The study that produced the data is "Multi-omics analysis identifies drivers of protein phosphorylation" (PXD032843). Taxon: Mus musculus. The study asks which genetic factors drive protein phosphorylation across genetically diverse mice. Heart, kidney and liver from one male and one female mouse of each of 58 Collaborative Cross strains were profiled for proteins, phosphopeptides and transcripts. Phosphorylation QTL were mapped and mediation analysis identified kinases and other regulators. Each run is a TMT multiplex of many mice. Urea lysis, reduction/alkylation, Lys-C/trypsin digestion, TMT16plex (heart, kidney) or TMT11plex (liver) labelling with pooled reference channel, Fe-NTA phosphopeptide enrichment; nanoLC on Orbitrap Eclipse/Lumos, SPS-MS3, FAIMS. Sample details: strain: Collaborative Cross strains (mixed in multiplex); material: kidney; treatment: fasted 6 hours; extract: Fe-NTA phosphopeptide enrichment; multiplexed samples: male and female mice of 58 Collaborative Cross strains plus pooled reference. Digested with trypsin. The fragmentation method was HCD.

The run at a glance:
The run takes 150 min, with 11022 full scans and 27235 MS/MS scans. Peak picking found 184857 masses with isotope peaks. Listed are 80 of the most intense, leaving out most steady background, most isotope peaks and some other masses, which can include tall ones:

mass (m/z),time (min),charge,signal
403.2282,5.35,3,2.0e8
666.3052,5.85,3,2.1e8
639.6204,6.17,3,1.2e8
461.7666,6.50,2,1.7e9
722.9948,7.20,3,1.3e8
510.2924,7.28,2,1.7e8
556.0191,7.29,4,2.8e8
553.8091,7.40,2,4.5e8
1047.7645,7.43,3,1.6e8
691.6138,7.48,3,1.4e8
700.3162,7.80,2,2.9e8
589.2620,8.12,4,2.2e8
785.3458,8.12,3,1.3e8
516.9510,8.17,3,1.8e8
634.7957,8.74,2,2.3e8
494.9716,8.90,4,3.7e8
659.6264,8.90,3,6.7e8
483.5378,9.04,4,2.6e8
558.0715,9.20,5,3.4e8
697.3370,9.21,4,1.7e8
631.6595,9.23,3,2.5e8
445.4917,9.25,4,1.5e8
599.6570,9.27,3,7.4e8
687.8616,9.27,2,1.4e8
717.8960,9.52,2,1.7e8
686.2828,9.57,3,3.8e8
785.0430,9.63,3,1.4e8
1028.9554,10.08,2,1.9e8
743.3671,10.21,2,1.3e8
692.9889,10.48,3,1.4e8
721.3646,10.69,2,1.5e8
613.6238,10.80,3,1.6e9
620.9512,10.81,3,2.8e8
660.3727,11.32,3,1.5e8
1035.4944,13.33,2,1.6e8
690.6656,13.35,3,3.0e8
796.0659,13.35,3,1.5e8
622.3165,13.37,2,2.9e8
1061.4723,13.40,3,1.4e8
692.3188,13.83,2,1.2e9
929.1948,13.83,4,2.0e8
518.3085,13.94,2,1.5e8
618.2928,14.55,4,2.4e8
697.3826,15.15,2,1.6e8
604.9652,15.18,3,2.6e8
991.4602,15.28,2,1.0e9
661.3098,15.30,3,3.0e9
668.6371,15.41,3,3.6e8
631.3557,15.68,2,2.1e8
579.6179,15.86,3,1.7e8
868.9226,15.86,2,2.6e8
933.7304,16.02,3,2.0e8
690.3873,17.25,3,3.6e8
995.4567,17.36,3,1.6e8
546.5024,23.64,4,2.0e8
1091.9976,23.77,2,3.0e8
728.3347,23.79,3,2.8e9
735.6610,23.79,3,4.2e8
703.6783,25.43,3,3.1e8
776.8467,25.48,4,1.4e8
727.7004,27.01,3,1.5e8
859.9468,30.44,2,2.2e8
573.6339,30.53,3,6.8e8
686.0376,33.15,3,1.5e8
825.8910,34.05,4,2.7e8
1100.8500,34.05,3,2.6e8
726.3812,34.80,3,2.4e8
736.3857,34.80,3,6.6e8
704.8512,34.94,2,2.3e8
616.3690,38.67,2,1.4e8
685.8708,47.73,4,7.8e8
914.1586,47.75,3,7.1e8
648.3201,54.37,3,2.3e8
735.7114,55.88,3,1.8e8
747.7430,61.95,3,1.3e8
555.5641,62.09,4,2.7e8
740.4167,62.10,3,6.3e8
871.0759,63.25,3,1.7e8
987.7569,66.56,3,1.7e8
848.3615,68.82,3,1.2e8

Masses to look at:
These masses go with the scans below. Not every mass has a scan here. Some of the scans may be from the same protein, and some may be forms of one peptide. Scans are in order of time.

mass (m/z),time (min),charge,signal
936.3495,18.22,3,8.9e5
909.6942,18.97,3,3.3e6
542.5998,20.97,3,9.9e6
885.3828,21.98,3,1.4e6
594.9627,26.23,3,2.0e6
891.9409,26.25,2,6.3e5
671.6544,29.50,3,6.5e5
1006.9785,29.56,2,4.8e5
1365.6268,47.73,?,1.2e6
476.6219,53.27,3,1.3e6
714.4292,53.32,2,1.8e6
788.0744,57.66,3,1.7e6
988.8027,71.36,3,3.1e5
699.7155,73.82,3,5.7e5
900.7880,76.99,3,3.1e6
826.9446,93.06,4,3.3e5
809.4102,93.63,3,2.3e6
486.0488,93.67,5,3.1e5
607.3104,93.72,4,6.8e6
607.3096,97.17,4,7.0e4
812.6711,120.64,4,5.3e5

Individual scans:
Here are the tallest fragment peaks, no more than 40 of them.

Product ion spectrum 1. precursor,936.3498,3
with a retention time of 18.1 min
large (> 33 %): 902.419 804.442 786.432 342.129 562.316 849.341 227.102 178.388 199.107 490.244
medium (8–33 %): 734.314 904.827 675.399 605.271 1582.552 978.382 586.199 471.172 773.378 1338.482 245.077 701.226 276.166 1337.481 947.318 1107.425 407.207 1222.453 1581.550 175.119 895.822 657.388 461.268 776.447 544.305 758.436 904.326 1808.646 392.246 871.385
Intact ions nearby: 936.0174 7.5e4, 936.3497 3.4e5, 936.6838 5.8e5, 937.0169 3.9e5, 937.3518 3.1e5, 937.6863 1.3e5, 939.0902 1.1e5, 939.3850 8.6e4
Ion assignments: 175.119 y1 +R; 276.166 y2 +T; 407.207 y3 +M; 947.318 y7; 392.246 b1 +(tmtpro)-S; 773.378 b4 +S(ph)TL; 902.419 b5 +E; 490.244 y4-H3PO4; 605.271 y5-H3PO4; 734.314 y6-H3PO4; 849.341 y7-H3PO4; 978.382 y8-H3PO4; 1107.425 y9-H3PO4; 1222.453 y10-H3PO4; 1337.481 y11-H3PO4; 1581.550 y13-H3PO4; 904.326 y15-H3PO4++; 461.268 b2-H3PO4; 562.316 b3-H3PO4; 675.399 b4-H3PO4; 804.442 b5-H3PO4; 199.107 EP-CO internal; 227.102 EP internal; 245.077 ED internal; 342.129 PED internal; 471.172 EPED internal; 586.199 PEDED internal; 701.226 PEDEDD internal; 904.827 y15-H3PO4++ 13C; 1338.482 y11-H3PO4 13C; 1582.552 y13-H3PO4 13C
ID: (tmtpro)-SS(ph)TLEPEDEDDEEDEDT(ph)MTR
Confidence in the match: 0.75
Lower-ranked matches: (tmtpro)-SST(ph)LEPEDEDDEEDEDT(ph)MTR - 0.20
These differ only in where the modification sits.

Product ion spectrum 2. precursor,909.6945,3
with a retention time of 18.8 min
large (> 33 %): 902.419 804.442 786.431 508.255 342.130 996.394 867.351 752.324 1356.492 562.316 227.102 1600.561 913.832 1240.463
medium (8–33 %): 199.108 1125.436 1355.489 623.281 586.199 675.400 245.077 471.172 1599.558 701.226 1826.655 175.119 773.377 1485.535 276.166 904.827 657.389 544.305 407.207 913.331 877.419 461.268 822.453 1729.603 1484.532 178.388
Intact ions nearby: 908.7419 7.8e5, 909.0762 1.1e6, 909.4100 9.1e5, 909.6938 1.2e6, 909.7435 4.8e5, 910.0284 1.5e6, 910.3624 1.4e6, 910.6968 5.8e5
Ion assignments: 175.119 y1 +R; 276.166 y2 +T; 407.207 y3 +M; 508.255 y4 +T; 623.281 y5 +D; 752.324 y6 +E; 867.351 y7 +D; 996.394 y8 +E; 1125.436 y9 +E; 1240.463 y10 +D; 1355.489 y11 +D; 1484.532 y12 +E; 1599.558 y13 +D; 913.331 y15++ +PE; 773.377 b4; 902.419 b5 +E; 461.268 b2-H3PO4; 562.316 b3-H3PO4; 675.400 b4-H3PO4; 804.442 b5-H3PO4; 199.108 EP-CO internal; 227.102 EP internal; 245.077 ED internal; 342.130 PED internal; 471.172 EPED internal; 586.199 PEDED internal; 701.226 PEDEDD internal; 913.832 y15++ 13C; 1356.492 y11 13C; 1485.535 y12 13C; 1600.561 y13 13C
ID: (tmtpro)-SS(ph)TLEPEDEDDEEDEDTMTR
Confidence in the match: 0.65
Lower-ranked matches: (tmtpro)-S(ph)STLEPEDEDDEEDEDTMTR - 0.20; (tmtpro)-SST(ph)LEPEDEDDEEDEDTMTR - 0.15
These differ only in where the modification sits.

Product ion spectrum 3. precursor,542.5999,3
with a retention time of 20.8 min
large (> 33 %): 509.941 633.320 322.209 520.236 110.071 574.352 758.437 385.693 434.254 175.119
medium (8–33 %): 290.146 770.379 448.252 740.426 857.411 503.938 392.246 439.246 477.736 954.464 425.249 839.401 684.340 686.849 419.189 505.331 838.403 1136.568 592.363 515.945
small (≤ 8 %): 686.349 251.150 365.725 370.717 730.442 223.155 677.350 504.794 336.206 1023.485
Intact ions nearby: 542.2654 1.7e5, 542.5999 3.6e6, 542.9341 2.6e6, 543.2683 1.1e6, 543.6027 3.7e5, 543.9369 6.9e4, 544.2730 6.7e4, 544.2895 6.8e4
Ion assignments: 175.119 y1 +R; 290.146 y2 +D; 419.189 y3 +E; 520.236 y4 +T; 633.320 y5 +L; 770.379 y6 +H; 385.693 y6++; 857.411 y7 +S; 954.464 y8 +P; 477.736 y8++; 392.246 b1 +(tmtpro)-S; 505.331 b2 +L; 839.401 y7-H2O; 1023.485 y9-H3PO4; 1136.568 y10-H3PO4; 574.352 b3-H3PO4; 758.437 b5-H3PO4; 838.403 b5-H2O; 448.252 b6-H3PO4++; 504.794 b7-H3PO4++; 677.350 b10-H3PO4++; 509.941 precursor-H3PO4+++; 223.155 HL-CO internal; 251.150 HL internal; 110.071 imm. H
ID: (tmtpro)-SLS(ph)PSHLTEDR
Confidence in the match: 0.99
Lower-ranked matches: none

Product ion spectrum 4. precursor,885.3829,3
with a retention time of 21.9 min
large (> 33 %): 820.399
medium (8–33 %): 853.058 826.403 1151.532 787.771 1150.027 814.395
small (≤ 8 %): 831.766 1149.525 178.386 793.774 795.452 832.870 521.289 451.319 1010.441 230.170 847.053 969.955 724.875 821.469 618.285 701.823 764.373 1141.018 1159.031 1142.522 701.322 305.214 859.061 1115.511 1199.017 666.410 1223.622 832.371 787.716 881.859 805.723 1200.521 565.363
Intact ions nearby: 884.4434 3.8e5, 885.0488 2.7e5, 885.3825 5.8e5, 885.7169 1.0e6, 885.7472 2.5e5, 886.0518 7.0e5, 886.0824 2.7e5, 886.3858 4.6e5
Ion assignments: 451.319 y1 +K(tmtpro); 565.363 y2 +N; 666.410 y3 +T; 795.452 y4 +E; 521.289 b2 +(tmtpro)-TD; 764.373 b4 +NE; 1010.441 b6 +MD; 1223.622 y8-H3PO4; 305.214 whole tag
ID: (tmtpro)-TDNEMDS(ph)RPS(ph)FDETNK(tmtpro)
Confidence in the match: 0.90
Lower-ranked matches: none

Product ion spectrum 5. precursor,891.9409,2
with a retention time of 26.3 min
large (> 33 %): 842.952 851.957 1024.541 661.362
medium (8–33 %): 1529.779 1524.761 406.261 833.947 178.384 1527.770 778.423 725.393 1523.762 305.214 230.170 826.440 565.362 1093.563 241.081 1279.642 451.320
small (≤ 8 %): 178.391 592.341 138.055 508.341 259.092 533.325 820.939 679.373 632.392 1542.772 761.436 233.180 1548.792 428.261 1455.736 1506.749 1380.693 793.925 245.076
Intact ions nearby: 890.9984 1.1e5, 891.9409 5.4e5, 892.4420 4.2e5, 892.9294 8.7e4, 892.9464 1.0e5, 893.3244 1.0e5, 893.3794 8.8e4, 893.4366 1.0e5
Ion assignments: 451.320 y1 +K(tmtpro); 508.341 y2 +G; 565.362 y3 +G; 725.393 y4 +C(cam); 826.440 y5 +T; 1024.541 y7 +PT; 406.261 b1 +(tmtpro)-T; 592.341 b2 +W; 1093.563 y8-H3PO4; 1279.642 y9-H3PO4; 661.362 b3-H3PO4; 842.952 precursor-H3PO4++; 305.214 whole tag
ID: (tmtpro)-TWS(ph)PTTC(cam)GGK(tmtpro)
Confidence in the match: 0.98
Lower-ranked matches: none

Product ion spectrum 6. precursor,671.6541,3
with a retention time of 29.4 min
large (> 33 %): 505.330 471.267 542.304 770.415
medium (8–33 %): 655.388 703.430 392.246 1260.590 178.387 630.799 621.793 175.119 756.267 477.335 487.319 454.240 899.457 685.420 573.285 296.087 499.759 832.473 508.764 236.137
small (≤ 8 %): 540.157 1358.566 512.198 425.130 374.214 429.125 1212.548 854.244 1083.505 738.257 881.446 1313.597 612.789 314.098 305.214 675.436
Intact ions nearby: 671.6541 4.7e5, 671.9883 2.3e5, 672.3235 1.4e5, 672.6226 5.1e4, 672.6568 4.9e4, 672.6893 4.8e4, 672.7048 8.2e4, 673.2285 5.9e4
Ion assignments: 175.119 y1 +R; 374.214 y3 +AQ; 471.267 y4 +P; 236.137 y4++; 542.304 y5 +A; 655.388 y6 +I; 770.415 y7 +D; 899.457 y8 +E; 392.246 b1 +(tmtpro)-S; 505.330 b2 +L; 703.430 b4 +PT; 832.473 b5 +E; 1358.566 b9; 454.240 y4-NH3; 881.446 y8-H2O; 1083.505 y10-H3PO4; 1212.548 y11-H3PO4; 1313.597 y12-H3PO4; 487.319 b2-H2O; 685.420 b4-H2O; 1260.590 b9-H3PO4; 477.335 a2; 675.436 a4; 305.214 whole tag
ID: (tmtpro)-SLPTES(ph)DEDIAPAQR
Confidence in the match: 0.99
Lower-ranked matches: none

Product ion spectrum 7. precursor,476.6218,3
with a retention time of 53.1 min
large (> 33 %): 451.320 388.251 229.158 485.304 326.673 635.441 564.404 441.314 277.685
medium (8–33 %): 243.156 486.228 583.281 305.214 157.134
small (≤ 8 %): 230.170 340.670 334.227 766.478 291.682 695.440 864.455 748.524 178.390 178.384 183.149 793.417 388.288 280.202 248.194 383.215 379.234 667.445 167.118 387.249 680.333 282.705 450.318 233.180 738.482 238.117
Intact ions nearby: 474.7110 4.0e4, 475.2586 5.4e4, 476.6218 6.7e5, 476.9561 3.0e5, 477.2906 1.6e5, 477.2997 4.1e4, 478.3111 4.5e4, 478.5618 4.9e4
Ion assignments: 451.320 y1 +K(tmtpro); 564.404 y2 +I; 282.705 y2++; 635.441 y3 +A; 748.524 y4 +L; 486.228 b1 +(tmtpro)-T(ph); 583.281 b2 +P; 680.333 b3 +P; 793.417 b4 +L; 864.455 b5 +A; 485.304 b2-H3PO4; 695.440 b4-H3PO4; 766.478 b5-H3PO4; 379.234 PPLA internal; 305.214 whole tag
ID: (tmtpro)-T(ph)PPLAIK(tmtpro)
Confidence in the match: 0.99
Lower-ranked matches: none

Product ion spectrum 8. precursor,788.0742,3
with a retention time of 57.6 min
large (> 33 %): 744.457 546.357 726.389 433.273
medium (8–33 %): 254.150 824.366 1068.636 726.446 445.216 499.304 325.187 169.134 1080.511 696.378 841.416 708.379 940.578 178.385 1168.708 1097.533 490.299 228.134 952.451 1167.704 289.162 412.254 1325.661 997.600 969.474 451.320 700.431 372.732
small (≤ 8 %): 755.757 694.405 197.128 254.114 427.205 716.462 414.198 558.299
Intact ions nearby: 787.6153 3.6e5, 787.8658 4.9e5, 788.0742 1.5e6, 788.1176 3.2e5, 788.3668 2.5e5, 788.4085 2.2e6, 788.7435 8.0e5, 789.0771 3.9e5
Ion assignments: 289.162 y2 +NR; 824.366 y7; 433.273 b1 +(tmtpro)-Q; 546.357 b2 +L; 744.457 b4 +PT; 940.578 b6 +PV; 997.600 b7 +G; 1068.636 b8 +A; 1167.704 b9 +V; 445.216 y4-H3PO4; 558.299 y5-H3PO4; 726.389 y7-H3PO4; 841.416 y8-H3PO4; 969.474 y9-H3PO4; 1097.533 y10-H3PO4; 726.446 b4-H2O; 716.462 a4; 169.134 PV-CO internal; 197.128 PV internal; 228.134 VQ internal; 254.150 PVG internal; 325.187 PVGA internal; 1168.708 b9 13C
ID: (tmtpro)-QLPTPVGAVQQDPALSS(ph)NR
Confidence in the match: 0.70
Lower-ranked matches: (tmtpro)-QLPTPVGAVQQDPALS(ph)SNR - 0.30
These differ only in where the modification sits.

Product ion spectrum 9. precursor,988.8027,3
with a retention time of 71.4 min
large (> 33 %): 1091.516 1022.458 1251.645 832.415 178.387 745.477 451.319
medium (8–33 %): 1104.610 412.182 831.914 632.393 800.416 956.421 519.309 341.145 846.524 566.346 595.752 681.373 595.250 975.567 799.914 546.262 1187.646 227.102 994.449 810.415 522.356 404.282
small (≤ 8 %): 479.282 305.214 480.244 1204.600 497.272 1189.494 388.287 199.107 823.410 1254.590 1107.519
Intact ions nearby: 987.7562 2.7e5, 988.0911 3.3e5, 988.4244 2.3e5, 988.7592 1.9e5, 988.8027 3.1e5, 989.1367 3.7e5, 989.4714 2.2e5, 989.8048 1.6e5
Ion assignments: 451.319 y1 +K(tmtpro); 566.346 y2 +D; 681.373 y3 +D; 810.415 y4 +E; 1189.494 y7 +PS(ph)D; 595.250 y7++; 404.282 b1 +(tmtpro)-V; 519.309 b2 +D; 632.393 b3 +I; 745.477 b4 +I; 846.524 b5 +T; 975.567 b6 +E; 1104.610 b7 +E; 1251.645 b8 +M(ox); 1091.516 y7-H3PO4; 546.262 y7-H3PO4++; 1204.600 y8-H3PO4; 1187.646 b8-CH4SO; 199.107 PE-CO internal; 227.102 PE internal; 341.145 PEN internal; 412.182 PENA internal; 305.214 whole tag; 595.752 y7++ 13C
ID: (tmtpro)-VDIITEEM(ox)PENALPS(ph)DEDDK(tmtpro)
Confidence in the match: 0.99
Lower-ranked matches: none

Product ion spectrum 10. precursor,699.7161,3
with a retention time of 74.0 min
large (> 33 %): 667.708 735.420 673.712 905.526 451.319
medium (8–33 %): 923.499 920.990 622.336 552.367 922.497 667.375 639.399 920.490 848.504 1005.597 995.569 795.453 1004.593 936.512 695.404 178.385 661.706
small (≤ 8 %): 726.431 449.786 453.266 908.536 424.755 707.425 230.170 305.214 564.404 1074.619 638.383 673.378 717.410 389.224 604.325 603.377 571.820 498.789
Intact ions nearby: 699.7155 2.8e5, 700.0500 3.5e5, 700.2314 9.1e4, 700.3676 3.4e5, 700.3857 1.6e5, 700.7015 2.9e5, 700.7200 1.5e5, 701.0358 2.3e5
Ion assignments: 451.319 y1 +K(tmtpro); 552.367 y2 +T; 639.399 y3 +S; 726.431 y4 +S; 622.336 b3 +(tmtpro)-ETS; 735.420 b4 +I; 848.504 b5 +I; 905.526 b6 +G; 1004.593 b7 +V; 795.453 y5-H3PO4; 908.536 y6-H3PO4; 995.569 y7-H3PO4; 604.325 b3-H2O; 717.410 b4-H2O; 707.425 a4; 305.214 whole tag; 1005.597 b7 13C
ID: (tmtpro)-ETSIIGVSLS(ph)SSTK(tmtpro)
Confidence in the match: 0.90
Lower-ranked matches: (tmtpro)-ETSIIGVSLSS(ph)STK(tmtpro) - 0.05
These differ only in where the modification sits.

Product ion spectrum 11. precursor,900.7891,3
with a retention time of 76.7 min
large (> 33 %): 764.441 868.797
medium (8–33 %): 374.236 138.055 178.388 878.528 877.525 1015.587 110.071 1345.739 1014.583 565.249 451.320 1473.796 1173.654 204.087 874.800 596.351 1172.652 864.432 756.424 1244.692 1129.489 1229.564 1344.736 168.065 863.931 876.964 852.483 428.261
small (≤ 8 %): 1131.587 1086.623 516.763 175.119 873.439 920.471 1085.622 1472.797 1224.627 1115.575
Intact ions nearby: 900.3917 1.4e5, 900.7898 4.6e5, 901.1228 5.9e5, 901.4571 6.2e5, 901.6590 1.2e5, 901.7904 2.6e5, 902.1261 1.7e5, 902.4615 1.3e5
Ion assignments: 175.119 y1 +R; 428.261 y4 +PVG; 596.351 y6 +PA; 764.441 y8 +PA; 877.525 y9 +L; 1014.583 y10 +H; 1085.622 y11 +A; 1172.652 y12 +S; 1344.736 y14 +TA; 1472.797 y15 +Q; 1129.489 b7; 110.071 imm. H; 878.528 y9 13C; 1015.587 y10 13C; 1086.623 y11 13C; 1173.654 y12 13C
ID: (tmtpro)-S(ph)PTMEQAVQTASAHLPAPAPVGR
Confidence in the match: 0.95
Lower-ranked matches: none

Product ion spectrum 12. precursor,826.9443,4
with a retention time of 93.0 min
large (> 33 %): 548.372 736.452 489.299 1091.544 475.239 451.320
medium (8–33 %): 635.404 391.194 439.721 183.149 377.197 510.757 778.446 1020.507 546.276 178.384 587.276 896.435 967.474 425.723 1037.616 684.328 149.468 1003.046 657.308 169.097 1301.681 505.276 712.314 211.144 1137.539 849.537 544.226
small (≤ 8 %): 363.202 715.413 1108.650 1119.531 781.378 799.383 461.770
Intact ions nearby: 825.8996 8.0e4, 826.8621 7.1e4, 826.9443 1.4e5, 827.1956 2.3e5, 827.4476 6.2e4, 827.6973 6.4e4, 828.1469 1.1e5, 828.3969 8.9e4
Ion assignments: 451.320 y1 +K(tmtpro); 548.372 y2 +P; 635.404 y3 +S; 736.452 y4 +T; 849.537 y5 +I; 1037.616 y7 +ST; 1108.650 y8 +A; 587.276 b2 +(tmtpro)-TT(ph); 684.328 b3 +P; 781.378 b4 +P; 1020.507 b7 +PAA; 1091.544 b8 +A; 1301.681 b10 +PI; 489.299 b2-H3PO4; 169.097 PA internal; 183.149 PI-CO internal; 211.144 PI internal; 363.202 PPPA internal; 505.276 PPPAAA internal; 544.226 PSTEE internal; 657.308 PSTEEL internal
ID: (tmtpro)-TT(ph)PPPAAAPIPAPSTEELAASTITSPK(tmtpro)
Confidence in the match: 0.85
Lower-ranked matches: (tmtpro)-T(ph)TPPPAAAPIPAPSTEELAASTITSPK(tmtpro) - 0.15
These differ only in where the modification sits.

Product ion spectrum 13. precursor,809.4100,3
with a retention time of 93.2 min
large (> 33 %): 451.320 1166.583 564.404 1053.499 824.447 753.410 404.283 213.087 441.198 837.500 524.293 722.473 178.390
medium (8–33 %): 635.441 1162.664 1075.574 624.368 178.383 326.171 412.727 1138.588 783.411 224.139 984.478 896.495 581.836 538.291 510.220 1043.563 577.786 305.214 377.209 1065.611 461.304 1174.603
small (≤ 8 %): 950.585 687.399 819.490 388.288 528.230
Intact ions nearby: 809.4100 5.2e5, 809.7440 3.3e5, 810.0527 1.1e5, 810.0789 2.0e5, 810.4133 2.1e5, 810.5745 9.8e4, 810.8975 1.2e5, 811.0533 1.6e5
Ion assignments: 451.320 y1 +K(tmtpro); 564.404 y2 +L; 635.441 y3 +A; 722.473 y4 +S; 837.500 y5 +D; 950.585 y6 +L; 1065.611 y7 +D; 1162.664 y8 +P; 581.836 y8++; 404.283 b1 +(tmtpro)-V; 461.304 b2 +G; 624.368 b3 +Y; 753.410 b4 +E; 824.447 b5 +A; 984.478 b6 +C(cam); 819.490 y5-H2O; 1053.499 b7-H3PO4; 1166.583 b8-H3PO4; 213.087 PD internal; 326.171 LPD internal; 441.198 PDLD internal; 528.230 PDLDS internal; 305.214 whole tag
ID: (tmtpro)-VGYEAC(cam)S(ph)LPDLDSALK(tmtpro)
Confidence in the match: 0.99
Lower-ranked matches: none

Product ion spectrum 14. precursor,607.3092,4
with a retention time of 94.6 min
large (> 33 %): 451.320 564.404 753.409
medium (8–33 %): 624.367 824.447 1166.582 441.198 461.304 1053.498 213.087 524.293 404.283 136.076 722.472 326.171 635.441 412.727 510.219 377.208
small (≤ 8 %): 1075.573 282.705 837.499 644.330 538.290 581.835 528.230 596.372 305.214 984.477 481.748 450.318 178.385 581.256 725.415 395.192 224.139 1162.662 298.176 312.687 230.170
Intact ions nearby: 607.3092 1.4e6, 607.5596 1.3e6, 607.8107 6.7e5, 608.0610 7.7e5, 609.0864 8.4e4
The same neutral mass as scan 13, in a different charge state. Shared peaks include scan 13's b6, y1, y2, y3, y4, y5, y8 and y8++.
Ion assignments: 451.320 y1 +K(tmtpro); 564.404 y2 +L; 282.705 y2++; 635.441 y3 +A; 722.472 y4 +S; 837.499 y5 +D; 1162.662 y8 +PDL; 581.835 y8++; 404.283 b1 +(tmtpro)-V; 461.304 b2 +G; 624.367 b3 +Y; 753.409 b4 +E; 824.447 b5 +A; 984.477 b6 +C(cam); 1053.498 b7-H3PO4; 1166.582 b8-H3PO4; 596.372 a3; 725.415 a4; 213.087 PD internal; 326.171 LPD internal; 441.198 PDLD internal; 528.230 PDLDS internal; 136.076 imm. Y; 305.214 whole tag
ID: (tmtpro)-VGYEAC(cam)S(ph)LPDLDSALK(tmtpro)
Confidence in the match: 0.99
Lower-ranked matches: none

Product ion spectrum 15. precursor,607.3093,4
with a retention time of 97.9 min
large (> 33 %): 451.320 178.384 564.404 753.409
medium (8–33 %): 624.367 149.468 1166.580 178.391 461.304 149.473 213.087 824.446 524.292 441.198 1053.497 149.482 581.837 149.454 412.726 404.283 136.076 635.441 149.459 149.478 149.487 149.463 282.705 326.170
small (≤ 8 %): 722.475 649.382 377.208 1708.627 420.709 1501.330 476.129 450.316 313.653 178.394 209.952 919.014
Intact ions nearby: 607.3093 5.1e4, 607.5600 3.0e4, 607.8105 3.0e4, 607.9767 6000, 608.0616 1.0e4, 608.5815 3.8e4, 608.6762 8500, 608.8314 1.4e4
The same neutral mass as scan 13, in a different charge state, but 5 min later. Shared peaks include that scan's b3, b4, b5, y1, y2, y3, y4 and y8++.
Ion assignments: 451.320 y1 +K(tmtpro); 564.404 y2 +L; 282.705 y2++; 635.441 y3 +A; 722.475 y4 +S; 581.837 y8++; 404.283 b1 +(tmtpro)-V; 461.304 b2 +G; 624.367 b3 +Y; 753.409 b4 +E; 824.446 b5 +A; 1053.497 b7-H3PO4; 1166.580 b8-H3PO4; 213.087 PD internal; 326.170 LPD internal; 441.198 PDLD internal; 136.076 imm. Y
ID: (tmtpro)-VGYEAC(cam)S(ph)LPDLDSALK(tmtpro)
Confidence in the match: 0.99
Lower-ranked matches: none

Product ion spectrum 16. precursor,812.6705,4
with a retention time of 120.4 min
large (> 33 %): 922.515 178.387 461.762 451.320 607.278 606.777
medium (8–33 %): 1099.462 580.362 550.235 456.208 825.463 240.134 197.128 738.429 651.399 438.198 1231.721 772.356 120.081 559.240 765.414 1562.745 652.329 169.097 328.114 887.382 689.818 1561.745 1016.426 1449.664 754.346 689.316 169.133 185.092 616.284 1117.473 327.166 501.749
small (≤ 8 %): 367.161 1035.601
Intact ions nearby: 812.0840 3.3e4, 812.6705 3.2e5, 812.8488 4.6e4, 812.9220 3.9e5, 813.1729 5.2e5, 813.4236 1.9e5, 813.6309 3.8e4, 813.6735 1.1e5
Ion assignments: 451.320 y1 +K(tmtpro); 580.362 y2 +E; 651.399 y3 +A; 738.429 y4 +S; 825.463 y5 +S; 922.515 y6 +P; 461.762 y6++; 1035.601 y7 +I; 1231.721 y9 +PV; 772.356 b5; 887.382 b6 +D; 1016.426 b7 +E; 1117.473 b8 +T; 1561.745 b12; 754.346 b5-H2O; 1099.462 b8-H2O; 169.097 PA internal; 169.133 PV-CO internal; 185.092 PS internal; 197.128 PV internal; 240.134 PAA internal; 327.166 PAAS internal; 456.208 PAASE internal; 120.081 imm. F; 1562.745 b12 13C
ID: (tmtpro)-GS(ph)GSVDETLFALPAASEPVIPSSAEK(tmtpro)
Confidence in the match: 0.75
Lower-ranked matches: (tmtpro)-GSGS(ph)VDETLFALPAASEPVIPSSAEK(tmtpro) - 0.25
These differ only in where the modification sits.

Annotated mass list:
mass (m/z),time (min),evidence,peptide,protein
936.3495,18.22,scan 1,(tmtpro)-SS(ph)TLEPEDEDDEEDEDT(ph)MTR (site uncertain),Eva1b
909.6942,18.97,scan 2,(tmtpro)-SS(ph)TLEPEDEDDEEDEDTMTR (site uncertain),Eva1b
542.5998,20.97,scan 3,(tmtpro)-SLS(ph)PSHLTEDR,Zc3h13
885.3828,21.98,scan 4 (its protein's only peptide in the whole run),(tmtpro)-TDNEMDS(ph)RPS(ph)FDETNK(tmtpro),Slc10a2 (rests on one peptide)
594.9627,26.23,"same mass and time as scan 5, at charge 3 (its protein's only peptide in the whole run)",(tmtpro)-TWS(ph)PTTC(cam)GGK(tmtpro),Shb (rests on one peptide)
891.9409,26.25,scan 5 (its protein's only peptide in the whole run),(tmtpro)-TWS(ph)PTTC(cam)GGK(tmtpro),Shb (rests on one peptide)
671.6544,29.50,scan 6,(tmtpro)-SLPTES(ph)DEDIAPAQR,Ap3d1
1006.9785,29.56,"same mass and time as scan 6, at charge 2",(tmtpro)-SLPTES(ph)DEDIAPAQR,Ap3d1
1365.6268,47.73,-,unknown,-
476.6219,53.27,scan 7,(tmtpro)-T(ph)PPLAIK(tmtpro),Zc3h13
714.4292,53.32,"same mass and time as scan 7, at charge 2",(tmtpro)-T(ph)PPLAIK(tmtpro),Zc3h13
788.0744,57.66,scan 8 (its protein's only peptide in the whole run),(tmtpro)-QLPTPVGAVQQDPALSS(ph)NR (site uncertain),Csnk1g3 (rests on one peptide)
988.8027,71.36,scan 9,(tmtpro)-VDIITEEM(ox)PENALPS(ph)DEDDK(tmtpro),Ap3d1
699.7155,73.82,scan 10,(tmtpro)-ETSIIGVSLS(ph)SSTK(tmtpro) (site uncertain),Cryz
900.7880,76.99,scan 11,(tmtpro)-S(ph)PTMEQAVQTASAHLPAPAPVGR,Lsm14a
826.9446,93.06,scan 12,(tmtpro)-TT(ph)PPPAAAPIPAPSTEELAASTITSPK(tmtpro) (site uncertain),Ap3d1
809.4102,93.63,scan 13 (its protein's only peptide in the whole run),(tmtpro)-VGYEAC(cam)S(ph)LPDLDSALK(tmtpro),Slc51a (rests on one peptide)
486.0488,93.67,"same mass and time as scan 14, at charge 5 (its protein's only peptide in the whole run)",(tmtpro)-VGYEAC(cam)S(ph)LPDLDSALK(tmtpro),Slc51a (rests on one peptide)
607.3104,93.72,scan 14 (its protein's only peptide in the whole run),(tmtpro)-VGYEAC(cam)S(ph)LPDLDSALK(tmtpro),Slc51a (rests on one peptide)
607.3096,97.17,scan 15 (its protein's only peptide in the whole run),(tmtpro)-VGYEAC(cam)S(ph)LPDLDSALK(tmtpro),Slc51a (rests on one peptide)
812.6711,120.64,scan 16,(tmtpro)-GS(ph)GSVDETLFALPAASEPVIPSSAEK(tmtpro) (site uncertain),Rtn4

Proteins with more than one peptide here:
- Scans 3 and 7: 2 peptides of Zinc finger CCCH domain-containing protein 13 (Zc3h13, E9Q784). These scans cover residues 951-961 and 1109-1115 of its 1729 residues.
- Scans 6, 9 and 12: 3 peptides of AP-3 complex subunit delta-1 (Ap3d1, O54774). These scans cover residues 755-789 and 869-895 of its 1199 residues.